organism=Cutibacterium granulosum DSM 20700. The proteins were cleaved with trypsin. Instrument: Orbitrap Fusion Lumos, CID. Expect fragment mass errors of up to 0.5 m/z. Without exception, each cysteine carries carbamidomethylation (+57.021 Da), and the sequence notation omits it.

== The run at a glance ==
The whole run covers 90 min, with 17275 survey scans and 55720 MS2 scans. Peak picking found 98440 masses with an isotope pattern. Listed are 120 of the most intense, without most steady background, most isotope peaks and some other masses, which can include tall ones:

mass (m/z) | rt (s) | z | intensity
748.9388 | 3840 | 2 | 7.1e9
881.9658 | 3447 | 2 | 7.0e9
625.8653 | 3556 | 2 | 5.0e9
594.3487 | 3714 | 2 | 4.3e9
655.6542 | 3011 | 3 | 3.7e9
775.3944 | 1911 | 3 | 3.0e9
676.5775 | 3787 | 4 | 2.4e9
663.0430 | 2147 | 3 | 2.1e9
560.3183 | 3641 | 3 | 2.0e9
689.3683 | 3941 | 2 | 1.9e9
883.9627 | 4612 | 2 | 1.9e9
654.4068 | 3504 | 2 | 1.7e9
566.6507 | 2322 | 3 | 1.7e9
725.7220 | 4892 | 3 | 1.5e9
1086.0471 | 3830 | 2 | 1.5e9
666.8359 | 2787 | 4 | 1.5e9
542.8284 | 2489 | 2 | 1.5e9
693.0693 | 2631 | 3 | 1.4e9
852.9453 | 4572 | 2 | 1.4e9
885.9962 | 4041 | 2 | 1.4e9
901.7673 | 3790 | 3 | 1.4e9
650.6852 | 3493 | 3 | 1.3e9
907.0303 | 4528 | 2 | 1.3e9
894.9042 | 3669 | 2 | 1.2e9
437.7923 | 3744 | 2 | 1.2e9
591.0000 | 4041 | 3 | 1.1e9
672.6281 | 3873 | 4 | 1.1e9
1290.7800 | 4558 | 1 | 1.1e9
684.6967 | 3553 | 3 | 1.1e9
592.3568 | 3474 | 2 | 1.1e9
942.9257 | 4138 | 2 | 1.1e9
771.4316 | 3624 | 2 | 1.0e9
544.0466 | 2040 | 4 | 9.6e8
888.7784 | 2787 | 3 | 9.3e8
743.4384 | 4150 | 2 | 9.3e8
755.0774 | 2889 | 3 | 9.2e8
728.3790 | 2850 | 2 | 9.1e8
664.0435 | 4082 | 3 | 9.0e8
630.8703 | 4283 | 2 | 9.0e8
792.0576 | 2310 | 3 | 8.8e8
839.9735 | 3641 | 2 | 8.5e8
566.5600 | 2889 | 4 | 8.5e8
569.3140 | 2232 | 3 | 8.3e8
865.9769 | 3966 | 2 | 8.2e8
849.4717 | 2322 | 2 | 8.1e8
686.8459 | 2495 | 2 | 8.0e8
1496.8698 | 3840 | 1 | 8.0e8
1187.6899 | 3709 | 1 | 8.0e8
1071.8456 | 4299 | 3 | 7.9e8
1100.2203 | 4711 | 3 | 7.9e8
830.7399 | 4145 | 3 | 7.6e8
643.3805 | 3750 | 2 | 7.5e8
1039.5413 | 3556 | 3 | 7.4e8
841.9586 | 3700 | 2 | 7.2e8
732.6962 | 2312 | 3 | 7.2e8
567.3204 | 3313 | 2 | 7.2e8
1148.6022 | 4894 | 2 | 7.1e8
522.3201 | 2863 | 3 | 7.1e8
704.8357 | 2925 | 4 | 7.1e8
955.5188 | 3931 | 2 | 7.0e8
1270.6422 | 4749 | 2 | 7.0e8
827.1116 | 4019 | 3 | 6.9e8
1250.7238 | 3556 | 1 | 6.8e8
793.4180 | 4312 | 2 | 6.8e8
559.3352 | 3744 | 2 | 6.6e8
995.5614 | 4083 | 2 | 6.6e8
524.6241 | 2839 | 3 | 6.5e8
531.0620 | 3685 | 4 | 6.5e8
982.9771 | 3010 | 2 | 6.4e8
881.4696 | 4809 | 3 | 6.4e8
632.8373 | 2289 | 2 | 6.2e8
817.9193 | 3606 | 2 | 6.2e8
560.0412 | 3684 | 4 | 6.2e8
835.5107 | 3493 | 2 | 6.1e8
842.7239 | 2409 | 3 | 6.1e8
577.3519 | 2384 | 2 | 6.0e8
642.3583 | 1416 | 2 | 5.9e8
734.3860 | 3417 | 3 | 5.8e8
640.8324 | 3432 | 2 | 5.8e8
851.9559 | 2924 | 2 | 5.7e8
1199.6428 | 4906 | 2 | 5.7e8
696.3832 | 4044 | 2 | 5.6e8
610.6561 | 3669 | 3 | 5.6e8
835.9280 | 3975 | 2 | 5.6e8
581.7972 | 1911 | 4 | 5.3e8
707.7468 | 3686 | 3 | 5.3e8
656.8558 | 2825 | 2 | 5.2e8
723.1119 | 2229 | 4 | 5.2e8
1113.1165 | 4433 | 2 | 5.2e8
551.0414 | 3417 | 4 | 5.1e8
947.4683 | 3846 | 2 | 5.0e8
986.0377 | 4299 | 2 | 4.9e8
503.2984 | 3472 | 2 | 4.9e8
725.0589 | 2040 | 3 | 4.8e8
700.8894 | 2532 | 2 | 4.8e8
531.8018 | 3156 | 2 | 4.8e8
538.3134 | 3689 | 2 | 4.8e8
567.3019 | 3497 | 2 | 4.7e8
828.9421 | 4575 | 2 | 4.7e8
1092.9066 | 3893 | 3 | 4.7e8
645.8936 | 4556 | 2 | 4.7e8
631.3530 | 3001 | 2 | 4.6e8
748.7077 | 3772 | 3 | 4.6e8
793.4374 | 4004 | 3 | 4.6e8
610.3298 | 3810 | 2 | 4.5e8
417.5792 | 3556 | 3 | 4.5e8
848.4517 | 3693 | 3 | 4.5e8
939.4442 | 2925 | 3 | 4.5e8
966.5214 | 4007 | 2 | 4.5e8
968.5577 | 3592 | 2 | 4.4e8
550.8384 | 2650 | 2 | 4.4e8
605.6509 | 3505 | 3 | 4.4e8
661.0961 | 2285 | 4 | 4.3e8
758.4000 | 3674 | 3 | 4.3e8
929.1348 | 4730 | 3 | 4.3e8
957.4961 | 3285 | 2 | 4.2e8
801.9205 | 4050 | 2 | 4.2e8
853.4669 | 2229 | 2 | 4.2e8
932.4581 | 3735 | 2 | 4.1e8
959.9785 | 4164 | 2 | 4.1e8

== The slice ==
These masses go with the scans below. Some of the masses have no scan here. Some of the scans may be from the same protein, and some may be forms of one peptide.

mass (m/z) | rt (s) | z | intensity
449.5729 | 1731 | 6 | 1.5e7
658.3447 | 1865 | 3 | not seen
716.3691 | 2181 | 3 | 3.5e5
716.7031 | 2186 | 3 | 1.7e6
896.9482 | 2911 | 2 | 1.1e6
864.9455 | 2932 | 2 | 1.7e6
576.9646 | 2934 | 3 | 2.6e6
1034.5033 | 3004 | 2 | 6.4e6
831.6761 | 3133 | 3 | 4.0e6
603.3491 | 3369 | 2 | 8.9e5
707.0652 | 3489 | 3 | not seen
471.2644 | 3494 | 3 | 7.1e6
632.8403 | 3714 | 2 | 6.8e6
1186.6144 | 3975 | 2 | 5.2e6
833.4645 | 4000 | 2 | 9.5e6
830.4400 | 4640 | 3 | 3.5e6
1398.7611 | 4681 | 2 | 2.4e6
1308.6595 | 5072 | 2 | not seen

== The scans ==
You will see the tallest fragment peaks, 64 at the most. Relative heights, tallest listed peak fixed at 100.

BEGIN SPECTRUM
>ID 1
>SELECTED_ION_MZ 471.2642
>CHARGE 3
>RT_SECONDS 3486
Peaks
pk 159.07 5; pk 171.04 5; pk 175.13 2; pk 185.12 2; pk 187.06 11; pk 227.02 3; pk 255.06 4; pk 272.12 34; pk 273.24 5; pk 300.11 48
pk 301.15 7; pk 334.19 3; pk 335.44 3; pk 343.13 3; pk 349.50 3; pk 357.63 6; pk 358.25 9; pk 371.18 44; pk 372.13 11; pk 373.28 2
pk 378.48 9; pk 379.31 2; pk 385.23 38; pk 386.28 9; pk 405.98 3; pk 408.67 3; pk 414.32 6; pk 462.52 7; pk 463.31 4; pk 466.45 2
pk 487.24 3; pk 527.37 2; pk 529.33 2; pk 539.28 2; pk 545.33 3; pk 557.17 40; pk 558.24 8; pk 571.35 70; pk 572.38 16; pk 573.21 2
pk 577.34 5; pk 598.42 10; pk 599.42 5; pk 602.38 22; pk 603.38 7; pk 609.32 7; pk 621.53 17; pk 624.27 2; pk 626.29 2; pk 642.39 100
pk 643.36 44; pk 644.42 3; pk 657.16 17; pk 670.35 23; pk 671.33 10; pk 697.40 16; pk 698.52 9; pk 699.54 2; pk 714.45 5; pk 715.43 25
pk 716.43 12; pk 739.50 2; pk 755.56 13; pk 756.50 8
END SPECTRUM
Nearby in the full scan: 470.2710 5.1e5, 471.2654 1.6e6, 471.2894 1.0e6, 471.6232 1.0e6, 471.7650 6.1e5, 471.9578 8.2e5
What it could be: unidentified

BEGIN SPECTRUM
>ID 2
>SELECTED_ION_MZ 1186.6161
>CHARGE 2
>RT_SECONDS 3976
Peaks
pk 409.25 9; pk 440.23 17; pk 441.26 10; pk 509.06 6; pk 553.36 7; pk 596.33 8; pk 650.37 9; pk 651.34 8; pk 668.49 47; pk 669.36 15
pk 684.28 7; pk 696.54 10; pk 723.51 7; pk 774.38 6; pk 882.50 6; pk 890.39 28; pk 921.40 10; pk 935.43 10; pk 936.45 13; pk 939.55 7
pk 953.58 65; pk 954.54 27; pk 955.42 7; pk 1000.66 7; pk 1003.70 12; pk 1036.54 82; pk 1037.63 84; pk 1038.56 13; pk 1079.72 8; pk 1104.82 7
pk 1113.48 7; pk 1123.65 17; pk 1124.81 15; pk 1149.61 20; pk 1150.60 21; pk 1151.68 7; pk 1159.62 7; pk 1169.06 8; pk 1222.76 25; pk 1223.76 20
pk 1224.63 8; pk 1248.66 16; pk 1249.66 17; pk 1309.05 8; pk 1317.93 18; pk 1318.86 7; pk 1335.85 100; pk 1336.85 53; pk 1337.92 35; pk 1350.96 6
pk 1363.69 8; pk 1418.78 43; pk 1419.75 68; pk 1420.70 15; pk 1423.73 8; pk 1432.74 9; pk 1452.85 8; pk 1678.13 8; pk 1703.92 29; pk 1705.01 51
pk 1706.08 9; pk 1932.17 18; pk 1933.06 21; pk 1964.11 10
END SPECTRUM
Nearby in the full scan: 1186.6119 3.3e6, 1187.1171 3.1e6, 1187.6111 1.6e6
What it could be: no reliable match

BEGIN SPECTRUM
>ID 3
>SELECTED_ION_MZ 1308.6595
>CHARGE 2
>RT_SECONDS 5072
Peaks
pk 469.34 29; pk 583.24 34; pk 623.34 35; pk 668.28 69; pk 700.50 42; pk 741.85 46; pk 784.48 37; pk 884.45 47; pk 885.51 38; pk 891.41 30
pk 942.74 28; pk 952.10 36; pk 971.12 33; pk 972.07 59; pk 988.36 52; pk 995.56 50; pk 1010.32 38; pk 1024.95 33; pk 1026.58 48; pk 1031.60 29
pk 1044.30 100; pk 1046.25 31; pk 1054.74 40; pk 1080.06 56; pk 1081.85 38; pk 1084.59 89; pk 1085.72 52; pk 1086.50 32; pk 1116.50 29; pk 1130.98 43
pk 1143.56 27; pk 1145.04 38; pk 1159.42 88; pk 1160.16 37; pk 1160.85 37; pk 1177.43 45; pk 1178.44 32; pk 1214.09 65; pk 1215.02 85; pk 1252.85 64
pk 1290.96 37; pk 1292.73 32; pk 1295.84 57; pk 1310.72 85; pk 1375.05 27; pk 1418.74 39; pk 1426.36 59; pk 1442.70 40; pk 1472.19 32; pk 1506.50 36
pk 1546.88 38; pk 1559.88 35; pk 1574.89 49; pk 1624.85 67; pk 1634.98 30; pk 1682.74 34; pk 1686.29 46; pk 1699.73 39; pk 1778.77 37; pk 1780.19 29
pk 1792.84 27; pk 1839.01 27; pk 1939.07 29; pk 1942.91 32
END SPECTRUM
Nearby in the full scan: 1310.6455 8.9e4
What it could be: unidentified

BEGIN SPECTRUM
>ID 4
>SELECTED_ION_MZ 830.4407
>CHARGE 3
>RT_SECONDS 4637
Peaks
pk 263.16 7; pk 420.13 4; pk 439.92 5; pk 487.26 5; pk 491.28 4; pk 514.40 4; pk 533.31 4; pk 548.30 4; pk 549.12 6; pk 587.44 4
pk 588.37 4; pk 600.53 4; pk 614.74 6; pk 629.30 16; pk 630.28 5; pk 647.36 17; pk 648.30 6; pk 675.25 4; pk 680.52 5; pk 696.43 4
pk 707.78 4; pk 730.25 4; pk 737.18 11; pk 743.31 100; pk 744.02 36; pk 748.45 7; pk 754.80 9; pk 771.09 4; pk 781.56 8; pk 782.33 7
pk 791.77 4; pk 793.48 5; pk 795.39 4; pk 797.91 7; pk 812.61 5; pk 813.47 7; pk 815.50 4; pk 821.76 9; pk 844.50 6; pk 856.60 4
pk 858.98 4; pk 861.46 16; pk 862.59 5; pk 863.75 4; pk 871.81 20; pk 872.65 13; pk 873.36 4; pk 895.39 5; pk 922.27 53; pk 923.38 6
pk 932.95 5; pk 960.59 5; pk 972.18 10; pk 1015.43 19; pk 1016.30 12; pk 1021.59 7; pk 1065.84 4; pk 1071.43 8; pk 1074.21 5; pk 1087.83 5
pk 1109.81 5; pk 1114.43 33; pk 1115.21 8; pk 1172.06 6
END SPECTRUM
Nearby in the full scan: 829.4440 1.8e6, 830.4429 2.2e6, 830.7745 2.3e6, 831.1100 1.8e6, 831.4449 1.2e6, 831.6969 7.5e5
What it could be:
#1 FDPTSVTFSATQLTDVVLHGVVR, 99%
Source protein: Regulatory protein TetR (H641_03932, U1GJW4)
What each peak is: y21+++ at 743.31, y17++ at 922.27, y21++ at 1114.43, y16++ at 871.81, y19++ at 1015.43, b6 at 647.36, y8-NH3 at 861.46, b6-H2O at 629.30, y21-H2O+++ at 737.18, y14++ at 754.80, b7 at 748.45, b2 at 263.16, b6 13C at 648.30, b8 at 895.39, y8-NH3 13C at 862.59, y6 at 680.52, b6-H2O 13C at 630.28, y20++ at 1065.84, b5 at 548.30

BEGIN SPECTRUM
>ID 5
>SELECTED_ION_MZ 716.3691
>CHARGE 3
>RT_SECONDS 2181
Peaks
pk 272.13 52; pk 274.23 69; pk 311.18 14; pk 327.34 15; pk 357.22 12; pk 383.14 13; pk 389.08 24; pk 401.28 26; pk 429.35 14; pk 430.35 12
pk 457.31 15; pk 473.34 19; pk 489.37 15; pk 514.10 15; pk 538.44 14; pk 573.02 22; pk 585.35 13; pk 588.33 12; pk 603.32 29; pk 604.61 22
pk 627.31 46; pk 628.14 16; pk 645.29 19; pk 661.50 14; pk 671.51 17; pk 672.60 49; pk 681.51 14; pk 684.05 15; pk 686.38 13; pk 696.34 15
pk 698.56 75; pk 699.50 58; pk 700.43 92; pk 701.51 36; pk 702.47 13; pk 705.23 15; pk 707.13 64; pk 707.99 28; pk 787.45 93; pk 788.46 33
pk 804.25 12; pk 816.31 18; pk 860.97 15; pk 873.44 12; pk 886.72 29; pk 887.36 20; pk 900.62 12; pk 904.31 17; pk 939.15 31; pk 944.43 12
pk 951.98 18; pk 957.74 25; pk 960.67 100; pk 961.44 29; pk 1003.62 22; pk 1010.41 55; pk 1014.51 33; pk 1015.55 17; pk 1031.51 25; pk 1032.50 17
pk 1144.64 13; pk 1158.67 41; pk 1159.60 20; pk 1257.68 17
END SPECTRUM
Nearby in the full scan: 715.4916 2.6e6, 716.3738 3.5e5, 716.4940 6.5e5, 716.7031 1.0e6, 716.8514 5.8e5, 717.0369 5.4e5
What it could be:
#1 KVFGVNSATVISQDYHEPR, 99%
Source protein: Membrane protein (L860_06570, A0A9X5R0U4)
What each peak is: y17++ at 960.67, y18++ at 1010.41, y2 at 272.13, y11++ at 672.60, y8-NH3 at 1014.51, y3 at 401.28, y8 at 1031.51, b10 at 1003.62, y9++ at 573.02, b6 at 645.29, y6 at 816.31, y8 13C at 1032.50, y8-NH3 13C at 1015.55, y4 at 538.44, y9 at 1144.64, y7 at 944.43

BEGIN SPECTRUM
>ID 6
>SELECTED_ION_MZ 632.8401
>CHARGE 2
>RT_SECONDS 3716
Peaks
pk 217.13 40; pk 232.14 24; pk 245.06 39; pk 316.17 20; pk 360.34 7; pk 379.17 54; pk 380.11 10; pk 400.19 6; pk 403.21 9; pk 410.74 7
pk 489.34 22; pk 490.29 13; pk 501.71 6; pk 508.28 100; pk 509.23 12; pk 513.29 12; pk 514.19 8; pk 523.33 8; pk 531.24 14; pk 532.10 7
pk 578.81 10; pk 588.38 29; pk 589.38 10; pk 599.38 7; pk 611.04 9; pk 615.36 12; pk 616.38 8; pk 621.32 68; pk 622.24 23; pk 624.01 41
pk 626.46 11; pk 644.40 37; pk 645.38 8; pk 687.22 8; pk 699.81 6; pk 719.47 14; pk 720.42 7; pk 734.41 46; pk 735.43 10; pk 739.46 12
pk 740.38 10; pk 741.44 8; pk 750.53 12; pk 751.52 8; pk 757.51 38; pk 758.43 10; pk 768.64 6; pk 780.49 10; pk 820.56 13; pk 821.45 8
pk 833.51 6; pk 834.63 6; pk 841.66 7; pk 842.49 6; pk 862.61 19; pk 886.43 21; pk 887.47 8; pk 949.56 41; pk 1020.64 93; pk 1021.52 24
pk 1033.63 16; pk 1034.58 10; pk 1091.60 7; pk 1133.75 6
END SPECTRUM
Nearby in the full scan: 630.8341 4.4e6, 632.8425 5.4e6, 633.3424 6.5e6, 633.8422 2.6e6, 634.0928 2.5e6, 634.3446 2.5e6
What it could be:
#1 MIASQLLEFGR, 99%
Source protein: RNA helicase (H641_07125, U1GGA2)
What each peak is: y4 at 508.28, y9 at 1020.64, y5 at 621.32, y3 at 379.17, y6 at 734.41, precursor-H2O++ at 624.01, y8 at 949.56, a2 at 217.13, b2 at 245.06, b7 at 757.51, b6 at 644.40, y2 at 232.14, y9 13C at 1021.52, y5 13C at 622.24, b8 at 886.43, b3 at 316.17, y7 at 862.61, b9 at 1033.63, b5 at 531.24, b7-H2O at 739.46, y4 13C at 509.23, b5-H2O at 513.29, b9 13C at 1034.58, b7 13C at 758.43, y6 13C at 735.43, y3 13C at 380.11, b4 at 403.21, b8 13C at 887.47, b6 13C at 645.38, b5 13C at 532.10, y10 at 1133.75

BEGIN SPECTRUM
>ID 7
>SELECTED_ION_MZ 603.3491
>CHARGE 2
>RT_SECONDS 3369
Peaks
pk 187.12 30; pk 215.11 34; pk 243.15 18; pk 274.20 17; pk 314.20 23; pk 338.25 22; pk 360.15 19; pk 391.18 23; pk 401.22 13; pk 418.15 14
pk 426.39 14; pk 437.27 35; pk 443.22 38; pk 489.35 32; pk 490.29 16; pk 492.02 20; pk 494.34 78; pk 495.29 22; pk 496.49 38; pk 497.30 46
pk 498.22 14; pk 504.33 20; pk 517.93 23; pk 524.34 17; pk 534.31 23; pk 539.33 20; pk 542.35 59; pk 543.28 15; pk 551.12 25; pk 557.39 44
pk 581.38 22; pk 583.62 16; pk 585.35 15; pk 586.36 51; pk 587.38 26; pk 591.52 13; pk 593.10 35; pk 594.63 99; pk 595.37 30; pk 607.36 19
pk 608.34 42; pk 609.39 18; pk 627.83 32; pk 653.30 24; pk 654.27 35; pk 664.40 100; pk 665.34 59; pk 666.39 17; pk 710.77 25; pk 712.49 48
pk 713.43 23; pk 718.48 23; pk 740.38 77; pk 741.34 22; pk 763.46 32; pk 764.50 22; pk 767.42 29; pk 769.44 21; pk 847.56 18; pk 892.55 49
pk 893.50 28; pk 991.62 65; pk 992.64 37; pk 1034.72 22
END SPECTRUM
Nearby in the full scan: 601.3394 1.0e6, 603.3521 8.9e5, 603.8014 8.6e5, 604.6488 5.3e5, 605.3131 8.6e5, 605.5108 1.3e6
What it could be:
#1 TLVEVGLGYVR, 99%
Source protein: UvrABC system protein A (uvrA, U1GD10)
What each peak is: y6 at 664.40, precursor-H2O++ at 594.63, y4 at 494.34, y9 at 991.62, b5 at 542.35, y8 at 892.55, b7 at 712.49, b4 at 443.22, y9++ at 496.49, y9 13C at 992.64, y3 at 437.27, b2 at 215.11, y7 at 763.46, a2 at 187.12, y8 13C at 893.50, b3 at 314.20, b7 13C at 713.43, y4 13C at 495.29, b6-H2O at 581.38, b8 at 769.44, y5 at 607.36, b5-H2O at 524.34, y2 at 274.20, b5 13C at 543.28

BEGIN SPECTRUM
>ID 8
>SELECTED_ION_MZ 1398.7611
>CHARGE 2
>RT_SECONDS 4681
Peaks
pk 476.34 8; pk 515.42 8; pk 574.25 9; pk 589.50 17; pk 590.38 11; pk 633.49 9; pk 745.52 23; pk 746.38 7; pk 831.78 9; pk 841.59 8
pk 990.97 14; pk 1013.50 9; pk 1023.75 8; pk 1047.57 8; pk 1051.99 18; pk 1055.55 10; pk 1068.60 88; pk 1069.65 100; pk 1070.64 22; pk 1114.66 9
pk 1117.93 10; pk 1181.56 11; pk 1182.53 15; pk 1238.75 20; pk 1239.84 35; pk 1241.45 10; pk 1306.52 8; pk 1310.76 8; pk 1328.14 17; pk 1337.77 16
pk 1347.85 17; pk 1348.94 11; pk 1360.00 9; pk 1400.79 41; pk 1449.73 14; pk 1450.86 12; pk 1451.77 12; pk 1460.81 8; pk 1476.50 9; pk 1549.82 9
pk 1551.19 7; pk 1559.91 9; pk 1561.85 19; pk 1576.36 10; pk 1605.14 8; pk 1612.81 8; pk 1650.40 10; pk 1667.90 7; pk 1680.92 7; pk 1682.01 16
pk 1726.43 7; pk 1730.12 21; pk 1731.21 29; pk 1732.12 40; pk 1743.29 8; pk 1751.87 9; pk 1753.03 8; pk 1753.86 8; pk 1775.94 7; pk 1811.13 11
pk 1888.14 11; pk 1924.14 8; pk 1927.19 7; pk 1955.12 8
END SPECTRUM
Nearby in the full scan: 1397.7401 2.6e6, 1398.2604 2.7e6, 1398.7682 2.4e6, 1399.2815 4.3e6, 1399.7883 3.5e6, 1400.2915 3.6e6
What it could be: not identified

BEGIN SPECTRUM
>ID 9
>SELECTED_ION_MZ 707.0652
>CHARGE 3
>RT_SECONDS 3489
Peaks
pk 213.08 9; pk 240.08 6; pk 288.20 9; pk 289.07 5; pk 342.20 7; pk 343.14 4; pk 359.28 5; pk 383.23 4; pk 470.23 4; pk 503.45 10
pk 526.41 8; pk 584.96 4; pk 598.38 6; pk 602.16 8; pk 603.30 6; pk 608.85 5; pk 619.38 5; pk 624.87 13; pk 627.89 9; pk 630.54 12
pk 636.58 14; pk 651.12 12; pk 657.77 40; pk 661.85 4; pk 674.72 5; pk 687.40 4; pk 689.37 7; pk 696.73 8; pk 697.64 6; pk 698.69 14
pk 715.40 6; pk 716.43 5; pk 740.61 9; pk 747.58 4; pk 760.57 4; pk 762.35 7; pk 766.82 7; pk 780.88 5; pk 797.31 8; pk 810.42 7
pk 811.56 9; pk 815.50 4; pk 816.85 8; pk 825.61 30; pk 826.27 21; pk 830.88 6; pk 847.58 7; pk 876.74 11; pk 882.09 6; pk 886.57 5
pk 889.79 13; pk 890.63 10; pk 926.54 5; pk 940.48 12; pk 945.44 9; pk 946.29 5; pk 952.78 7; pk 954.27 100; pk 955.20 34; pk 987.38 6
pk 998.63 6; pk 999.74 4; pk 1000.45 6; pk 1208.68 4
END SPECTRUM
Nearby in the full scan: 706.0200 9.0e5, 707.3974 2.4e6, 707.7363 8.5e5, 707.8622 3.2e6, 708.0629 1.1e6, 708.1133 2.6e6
What it could be:
#1 LVEQGNSVIVIEHNLDVIK, 99%
Source protein: UvrABC system protein A (uvrA, U1GD10)
What each peak is: y17++ at 954.27, y15++ at 825.61, y17+++ at 636.58, y16++ at 889.79, y17-H2O+++ at 630.54, b9 at 940.48, b2 at 213.08, y17-H2O++ or y17-NH3++ at 945.44, y15-H2O++ or y15-NH3++ at 816.85, b8-NH3 at 810.42, b14++ at 766.82, y3 at 359.28, b4 at 470.23

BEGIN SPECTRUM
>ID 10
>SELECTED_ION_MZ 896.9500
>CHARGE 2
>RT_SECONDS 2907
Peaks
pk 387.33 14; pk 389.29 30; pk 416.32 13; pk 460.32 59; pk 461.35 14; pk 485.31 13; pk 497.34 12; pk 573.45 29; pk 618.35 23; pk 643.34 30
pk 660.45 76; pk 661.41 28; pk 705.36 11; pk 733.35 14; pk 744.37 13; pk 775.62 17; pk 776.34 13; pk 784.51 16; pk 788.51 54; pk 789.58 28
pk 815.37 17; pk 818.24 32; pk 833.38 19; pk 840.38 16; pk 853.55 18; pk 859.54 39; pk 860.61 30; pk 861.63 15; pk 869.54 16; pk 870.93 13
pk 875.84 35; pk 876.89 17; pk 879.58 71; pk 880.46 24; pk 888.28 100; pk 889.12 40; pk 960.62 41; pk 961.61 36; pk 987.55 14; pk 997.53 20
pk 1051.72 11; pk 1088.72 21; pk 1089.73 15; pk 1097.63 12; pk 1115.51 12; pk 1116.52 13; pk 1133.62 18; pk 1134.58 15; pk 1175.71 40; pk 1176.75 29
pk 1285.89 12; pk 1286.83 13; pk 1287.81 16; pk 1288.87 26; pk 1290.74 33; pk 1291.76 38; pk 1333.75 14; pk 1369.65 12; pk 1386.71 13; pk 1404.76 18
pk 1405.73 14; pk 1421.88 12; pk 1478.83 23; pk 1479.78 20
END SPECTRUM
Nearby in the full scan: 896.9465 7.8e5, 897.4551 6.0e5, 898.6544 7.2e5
What it could be:
#1 TGGVGMDSQTAQSLATLR, 99%
Source protein: dGTPase (H641_00512, U1F3B1)
What each peak is: precursor-H2O++ at 888.28, y6 at 660.45, y4 at 460.32, y7 at 788.51, y9 at 960.62, y11 at 1175.71, y8 at 859.54, y12 at 1290.74, y16++ at 818.24, y3 at 389.29, y5 at 573.45, y11 13C at 1176.75, y6 13C at 661.41, y14 at 1478.83, b7 at 618.35, y10 at 1088.72, y14 13C at 1479.78, b9 at 833.38, b12 at 1133.62, b15 at 1404.76, b9-H2O at 815.37, y10 13C at 1089.73, b12 13C at 1134.58, b14 at 1333.75, y4 13C at 461.35, b15 13C at 1405.73, b11-H2O at 987.55, b15-H2O at 1386.71, b12-NH3 at 1116.52, b6-H2O at 485.31, b12-H2O at 1115.51, y13 at 1421.88, b8 at 705.36

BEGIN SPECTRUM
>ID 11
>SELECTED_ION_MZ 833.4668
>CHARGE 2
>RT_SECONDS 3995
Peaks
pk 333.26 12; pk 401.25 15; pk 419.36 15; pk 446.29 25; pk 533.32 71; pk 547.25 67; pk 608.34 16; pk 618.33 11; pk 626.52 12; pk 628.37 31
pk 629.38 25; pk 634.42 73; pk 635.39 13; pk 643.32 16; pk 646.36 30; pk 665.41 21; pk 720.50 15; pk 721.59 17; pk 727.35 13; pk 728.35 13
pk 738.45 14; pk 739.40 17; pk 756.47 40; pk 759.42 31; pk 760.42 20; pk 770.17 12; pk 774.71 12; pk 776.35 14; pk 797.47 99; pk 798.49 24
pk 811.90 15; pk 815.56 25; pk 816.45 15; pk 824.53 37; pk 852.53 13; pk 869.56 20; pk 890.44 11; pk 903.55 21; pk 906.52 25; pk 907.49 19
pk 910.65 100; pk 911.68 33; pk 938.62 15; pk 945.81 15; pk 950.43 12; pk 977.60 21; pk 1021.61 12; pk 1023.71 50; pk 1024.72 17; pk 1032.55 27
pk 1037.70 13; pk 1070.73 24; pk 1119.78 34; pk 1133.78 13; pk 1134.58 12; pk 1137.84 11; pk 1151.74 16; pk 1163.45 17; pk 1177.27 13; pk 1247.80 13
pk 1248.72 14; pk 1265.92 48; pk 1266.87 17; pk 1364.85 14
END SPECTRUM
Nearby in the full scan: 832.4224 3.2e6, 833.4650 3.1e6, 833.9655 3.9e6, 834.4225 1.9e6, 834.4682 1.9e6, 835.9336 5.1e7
What it could be:
#1 STLVNQILYTSLASR, 99%
Source protein: UvrABC system protein A (uvrA, U1GD10)
What each peak is: y8 at 910.65, y7 at 797.47, y6 at 634.42, y5 at 533.32, y9 at 1023.71, y11 at 1265.92, b7 at 756.47, precursor-H2O++ at 824.53, y8 13C at 911.68, b9 at 1032.55, y4 at 446.29, y7 13C at 798.49, b8 at 869.56, y9 13C at 1024.72, b7-NH3 or y13++ at 739.40, y11 13C at 1266.87, y10 at 1151.74, b6 at 643.32, b4 at 401.25, y12 at 1364.85, y11-NH3 at 1248.72, b7-H2O at 738.45, b8-NH3 at 852.53, b10 or y10-H2O at 1133.78, y6 13C at 635.39, y3 at 333.26

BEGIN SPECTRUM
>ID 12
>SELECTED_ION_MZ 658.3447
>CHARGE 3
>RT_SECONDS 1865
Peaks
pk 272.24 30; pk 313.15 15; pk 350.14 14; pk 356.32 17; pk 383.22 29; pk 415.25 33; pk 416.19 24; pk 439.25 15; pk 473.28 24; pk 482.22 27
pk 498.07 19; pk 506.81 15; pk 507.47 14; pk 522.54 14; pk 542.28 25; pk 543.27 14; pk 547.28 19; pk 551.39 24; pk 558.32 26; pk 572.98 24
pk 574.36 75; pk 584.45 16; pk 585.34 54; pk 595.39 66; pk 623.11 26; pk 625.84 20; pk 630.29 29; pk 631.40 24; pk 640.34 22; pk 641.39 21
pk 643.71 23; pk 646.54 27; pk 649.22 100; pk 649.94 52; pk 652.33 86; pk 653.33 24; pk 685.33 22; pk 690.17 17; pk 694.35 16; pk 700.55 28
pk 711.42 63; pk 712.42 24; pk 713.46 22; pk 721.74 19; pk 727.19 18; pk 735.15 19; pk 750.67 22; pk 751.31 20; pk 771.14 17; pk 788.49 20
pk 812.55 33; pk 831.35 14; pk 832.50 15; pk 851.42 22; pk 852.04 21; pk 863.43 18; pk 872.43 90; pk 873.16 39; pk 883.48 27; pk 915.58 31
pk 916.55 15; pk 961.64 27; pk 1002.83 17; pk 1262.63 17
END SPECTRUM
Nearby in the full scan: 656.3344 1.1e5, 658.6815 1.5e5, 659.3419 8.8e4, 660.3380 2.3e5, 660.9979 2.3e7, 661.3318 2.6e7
What it could be:
#1 RDPILGPPDDSVHTAVQR, 90%
Source protein: Membrane protein (L860_06570, A0A9X5R0U4)
What each peak is: y5 at 574.36, b5 at 595.39, y6 at 711.42, b2 at 272.24, b13++ at 700.55, b4 at 482.22, b9 at 961.64, y4 at 473.28, y6 13C at 712.42, y16++ at 851.42, b14++ at 751.31, y6++ at 356.32, b12 at 1262.63, y13++ at 690.17, y6-NH3 at 694.35, y9++ at 506.81

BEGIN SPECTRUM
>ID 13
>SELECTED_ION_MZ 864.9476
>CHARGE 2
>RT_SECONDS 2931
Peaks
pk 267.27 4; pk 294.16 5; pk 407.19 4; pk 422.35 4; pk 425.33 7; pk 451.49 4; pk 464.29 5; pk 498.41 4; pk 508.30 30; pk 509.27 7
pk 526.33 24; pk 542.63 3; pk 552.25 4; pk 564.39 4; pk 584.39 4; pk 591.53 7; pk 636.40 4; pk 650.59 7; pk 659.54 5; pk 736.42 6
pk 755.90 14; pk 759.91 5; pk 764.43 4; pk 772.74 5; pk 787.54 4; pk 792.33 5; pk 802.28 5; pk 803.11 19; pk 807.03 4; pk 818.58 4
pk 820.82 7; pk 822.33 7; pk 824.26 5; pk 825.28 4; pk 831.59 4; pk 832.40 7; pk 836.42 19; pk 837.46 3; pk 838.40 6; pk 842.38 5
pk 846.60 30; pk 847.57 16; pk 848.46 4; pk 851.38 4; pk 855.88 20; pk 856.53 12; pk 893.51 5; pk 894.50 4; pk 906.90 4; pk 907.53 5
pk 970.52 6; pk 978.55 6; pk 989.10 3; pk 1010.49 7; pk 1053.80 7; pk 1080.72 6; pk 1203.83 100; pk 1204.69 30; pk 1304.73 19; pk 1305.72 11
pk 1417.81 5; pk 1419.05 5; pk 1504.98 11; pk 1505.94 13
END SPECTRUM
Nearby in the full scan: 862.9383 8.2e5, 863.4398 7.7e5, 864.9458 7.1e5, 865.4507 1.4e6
What it could be:
#1 SHSLTPQAAWAQLYR, 99%
Source protein: RNA helicase (H641_07125, U1GGA2)
What each peak is: y10 at 1203.83, y10 13C at 1204.69, b5-H2O at 508.30, b5 at 526.33, precursor-H2O++ at 855.88, y11 at 1304.73, y6 at 836.42, y11 13C at 1305.72, y13 at 1504.98, b5-H2O 13C at 509.27, b4 at 425.33, y5 at 650.59, b8 at 822.33, y8 at 978.55, b3-H2O at 294.16, y7 at 907.53, y12 at 1417.81, b9 at 893.51, y6-H2O at 818.58, b4-H2O at 407.19, a5 at 498.41, y3 at 451.49, y6 13C at 837.46

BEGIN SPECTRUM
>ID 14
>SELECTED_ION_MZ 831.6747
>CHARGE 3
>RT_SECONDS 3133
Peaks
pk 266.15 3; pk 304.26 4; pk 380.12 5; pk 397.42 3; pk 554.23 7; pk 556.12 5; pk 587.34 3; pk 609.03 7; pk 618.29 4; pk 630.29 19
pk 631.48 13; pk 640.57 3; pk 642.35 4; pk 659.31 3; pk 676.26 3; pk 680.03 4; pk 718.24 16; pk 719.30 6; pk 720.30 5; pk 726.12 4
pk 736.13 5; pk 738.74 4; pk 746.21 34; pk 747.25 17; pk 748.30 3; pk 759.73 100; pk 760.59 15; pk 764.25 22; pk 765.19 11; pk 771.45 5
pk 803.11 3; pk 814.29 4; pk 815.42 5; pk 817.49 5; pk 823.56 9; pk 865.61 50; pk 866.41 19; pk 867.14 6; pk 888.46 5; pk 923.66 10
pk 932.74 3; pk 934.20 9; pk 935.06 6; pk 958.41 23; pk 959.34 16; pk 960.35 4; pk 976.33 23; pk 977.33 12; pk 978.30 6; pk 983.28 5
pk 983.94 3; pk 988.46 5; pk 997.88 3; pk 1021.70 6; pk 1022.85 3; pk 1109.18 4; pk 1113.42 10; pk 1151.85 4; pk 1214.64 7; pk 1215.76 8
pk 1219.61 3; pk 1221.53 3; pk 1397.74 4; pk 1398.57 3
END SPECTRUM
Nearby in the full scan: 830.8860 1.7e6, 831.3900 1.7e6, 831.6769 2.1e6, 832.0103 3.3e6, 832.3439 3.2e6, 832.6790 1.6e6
What it could be: not identified

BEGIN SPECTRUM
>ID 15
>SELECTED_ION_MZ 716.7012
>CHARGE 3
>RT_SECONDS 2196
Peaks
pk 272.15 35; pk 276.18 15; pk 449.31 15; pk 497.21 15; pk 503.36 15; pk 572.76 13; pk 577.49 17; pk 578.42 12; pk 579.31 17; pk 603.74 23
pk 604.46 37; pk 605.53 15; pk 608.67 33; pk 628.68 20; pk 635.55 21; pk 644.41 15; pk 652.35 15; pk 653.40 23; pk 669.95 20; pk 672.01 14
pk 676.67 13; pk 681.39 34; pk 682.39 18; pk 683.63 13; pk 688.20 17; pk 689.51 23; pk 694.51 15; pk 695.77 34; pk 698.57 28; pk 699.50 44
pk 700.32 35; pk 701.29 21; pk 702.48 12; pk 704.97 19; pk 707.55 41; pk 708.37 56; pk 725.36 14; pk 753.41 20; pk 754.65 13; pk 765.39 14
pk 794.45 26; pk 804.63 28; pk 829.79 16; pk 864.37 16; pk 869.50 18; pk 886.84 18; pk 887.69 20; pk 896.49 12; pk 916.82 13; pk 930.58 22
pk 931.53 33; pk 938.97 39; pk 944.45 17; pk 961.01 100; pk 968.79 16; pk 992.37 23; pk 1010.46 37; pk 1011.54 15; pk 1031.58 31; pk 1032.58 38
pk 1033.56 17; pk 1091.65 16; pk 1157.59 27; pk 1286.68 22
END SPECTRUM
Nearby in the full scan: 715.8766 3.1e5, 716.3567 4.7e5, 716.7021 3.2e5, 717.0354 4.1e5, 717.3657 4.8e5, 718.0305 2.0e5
Against scan 5, this peptide measures about 1.00 Da heavier. Recurring here: that scan's y2, y7, y8, y9++, y17++ and y18++.
What it could be:
#1 KVFGVN[Deamidated]SATVISQDYHEPR, 80%
Source protein: Membrane protein (L860_06570, A0A9X5R0U4), if the peptide is right
What each peak is: y17++ at 961.01, y12++ at 708.37, b17++ at 938.97, y18++ at 1010.46, y2 at 272.15, y8 at 1031.58, b8 at 804.63, y16++ at 887.69, y7 at 944.45, y11+++ at 449.31, y9++ at 572.76

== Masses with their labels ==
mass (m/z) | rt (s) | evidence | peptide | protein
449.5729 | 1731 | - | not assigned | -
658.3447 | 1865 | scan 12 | RDPILGPPDDSVHTAVQR | Membrane protein (A0A9X5R0U4)
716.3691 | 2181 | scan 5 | KVFGVNSATVISQDYHEPR | Membrane protein (A0A9X5R0U4)
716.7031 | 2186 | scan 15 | KVFGVN[Deamidated]SATVISQDYHEPR (uncertain) | Membrane protein (A0A9X5R0U4), if the peptide is right
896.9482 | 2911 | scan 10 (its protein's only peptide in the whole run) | TGGVGMDSQTAQSLATLR | dGTPase (U1F3B1) (rests on one peptide)
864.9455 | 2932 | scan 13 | SHSLTPQAAWAQLYR | RNA helicase (U1GGA2)
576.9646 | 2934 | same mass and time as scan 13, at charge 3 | SHSLTPQAAWAQLYR | RNA helicase (U1GGA2)
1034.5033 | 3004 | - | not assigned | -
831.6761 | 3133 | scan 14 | not assigned | -
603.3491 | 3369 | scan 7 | TLVEVGLGYVR | uvrA
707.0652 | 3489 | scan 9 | LVEQGNSVIVIEHNLDVIK | uvrA
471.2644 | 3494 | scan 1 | not assigned | -
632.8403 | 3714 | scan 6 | MIASQLLEFGR | RNA helicase (U1GGA2)
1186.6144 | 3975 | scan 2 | not assigned | -
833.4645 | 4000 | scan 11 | STLVNQILYTSLASR | uvrA
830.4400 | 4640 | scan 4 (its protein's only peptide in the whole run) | FDPTSVTFSATQLTDVVLHGVVR | Regulatory protein TetR (U1GJW4) (rests on one peptide)
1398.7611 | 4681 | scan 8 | not assigned | -
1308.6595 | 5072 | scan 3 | not assigned | -

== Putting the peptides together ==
- Scans 5 and 12: 2 peptides of Membrane protein (L860_06570, A0A9X5R0U4). These scans cover residues 125-143 and 191-208 of its 210 residues. Scan 15 may belong here too.
- Scans 6 and 13: 2 peptides of RNA helicase (H641_07125, U1GGA2). These scans cover residues 523-548 of its 573 residues.
- Scans 7, 9 and 11: 3 peptides of UvrABC system protein A (uvrA, U1GD10). These scans cover residues 138-152, 302-312 and 368-386 of its 430 residues.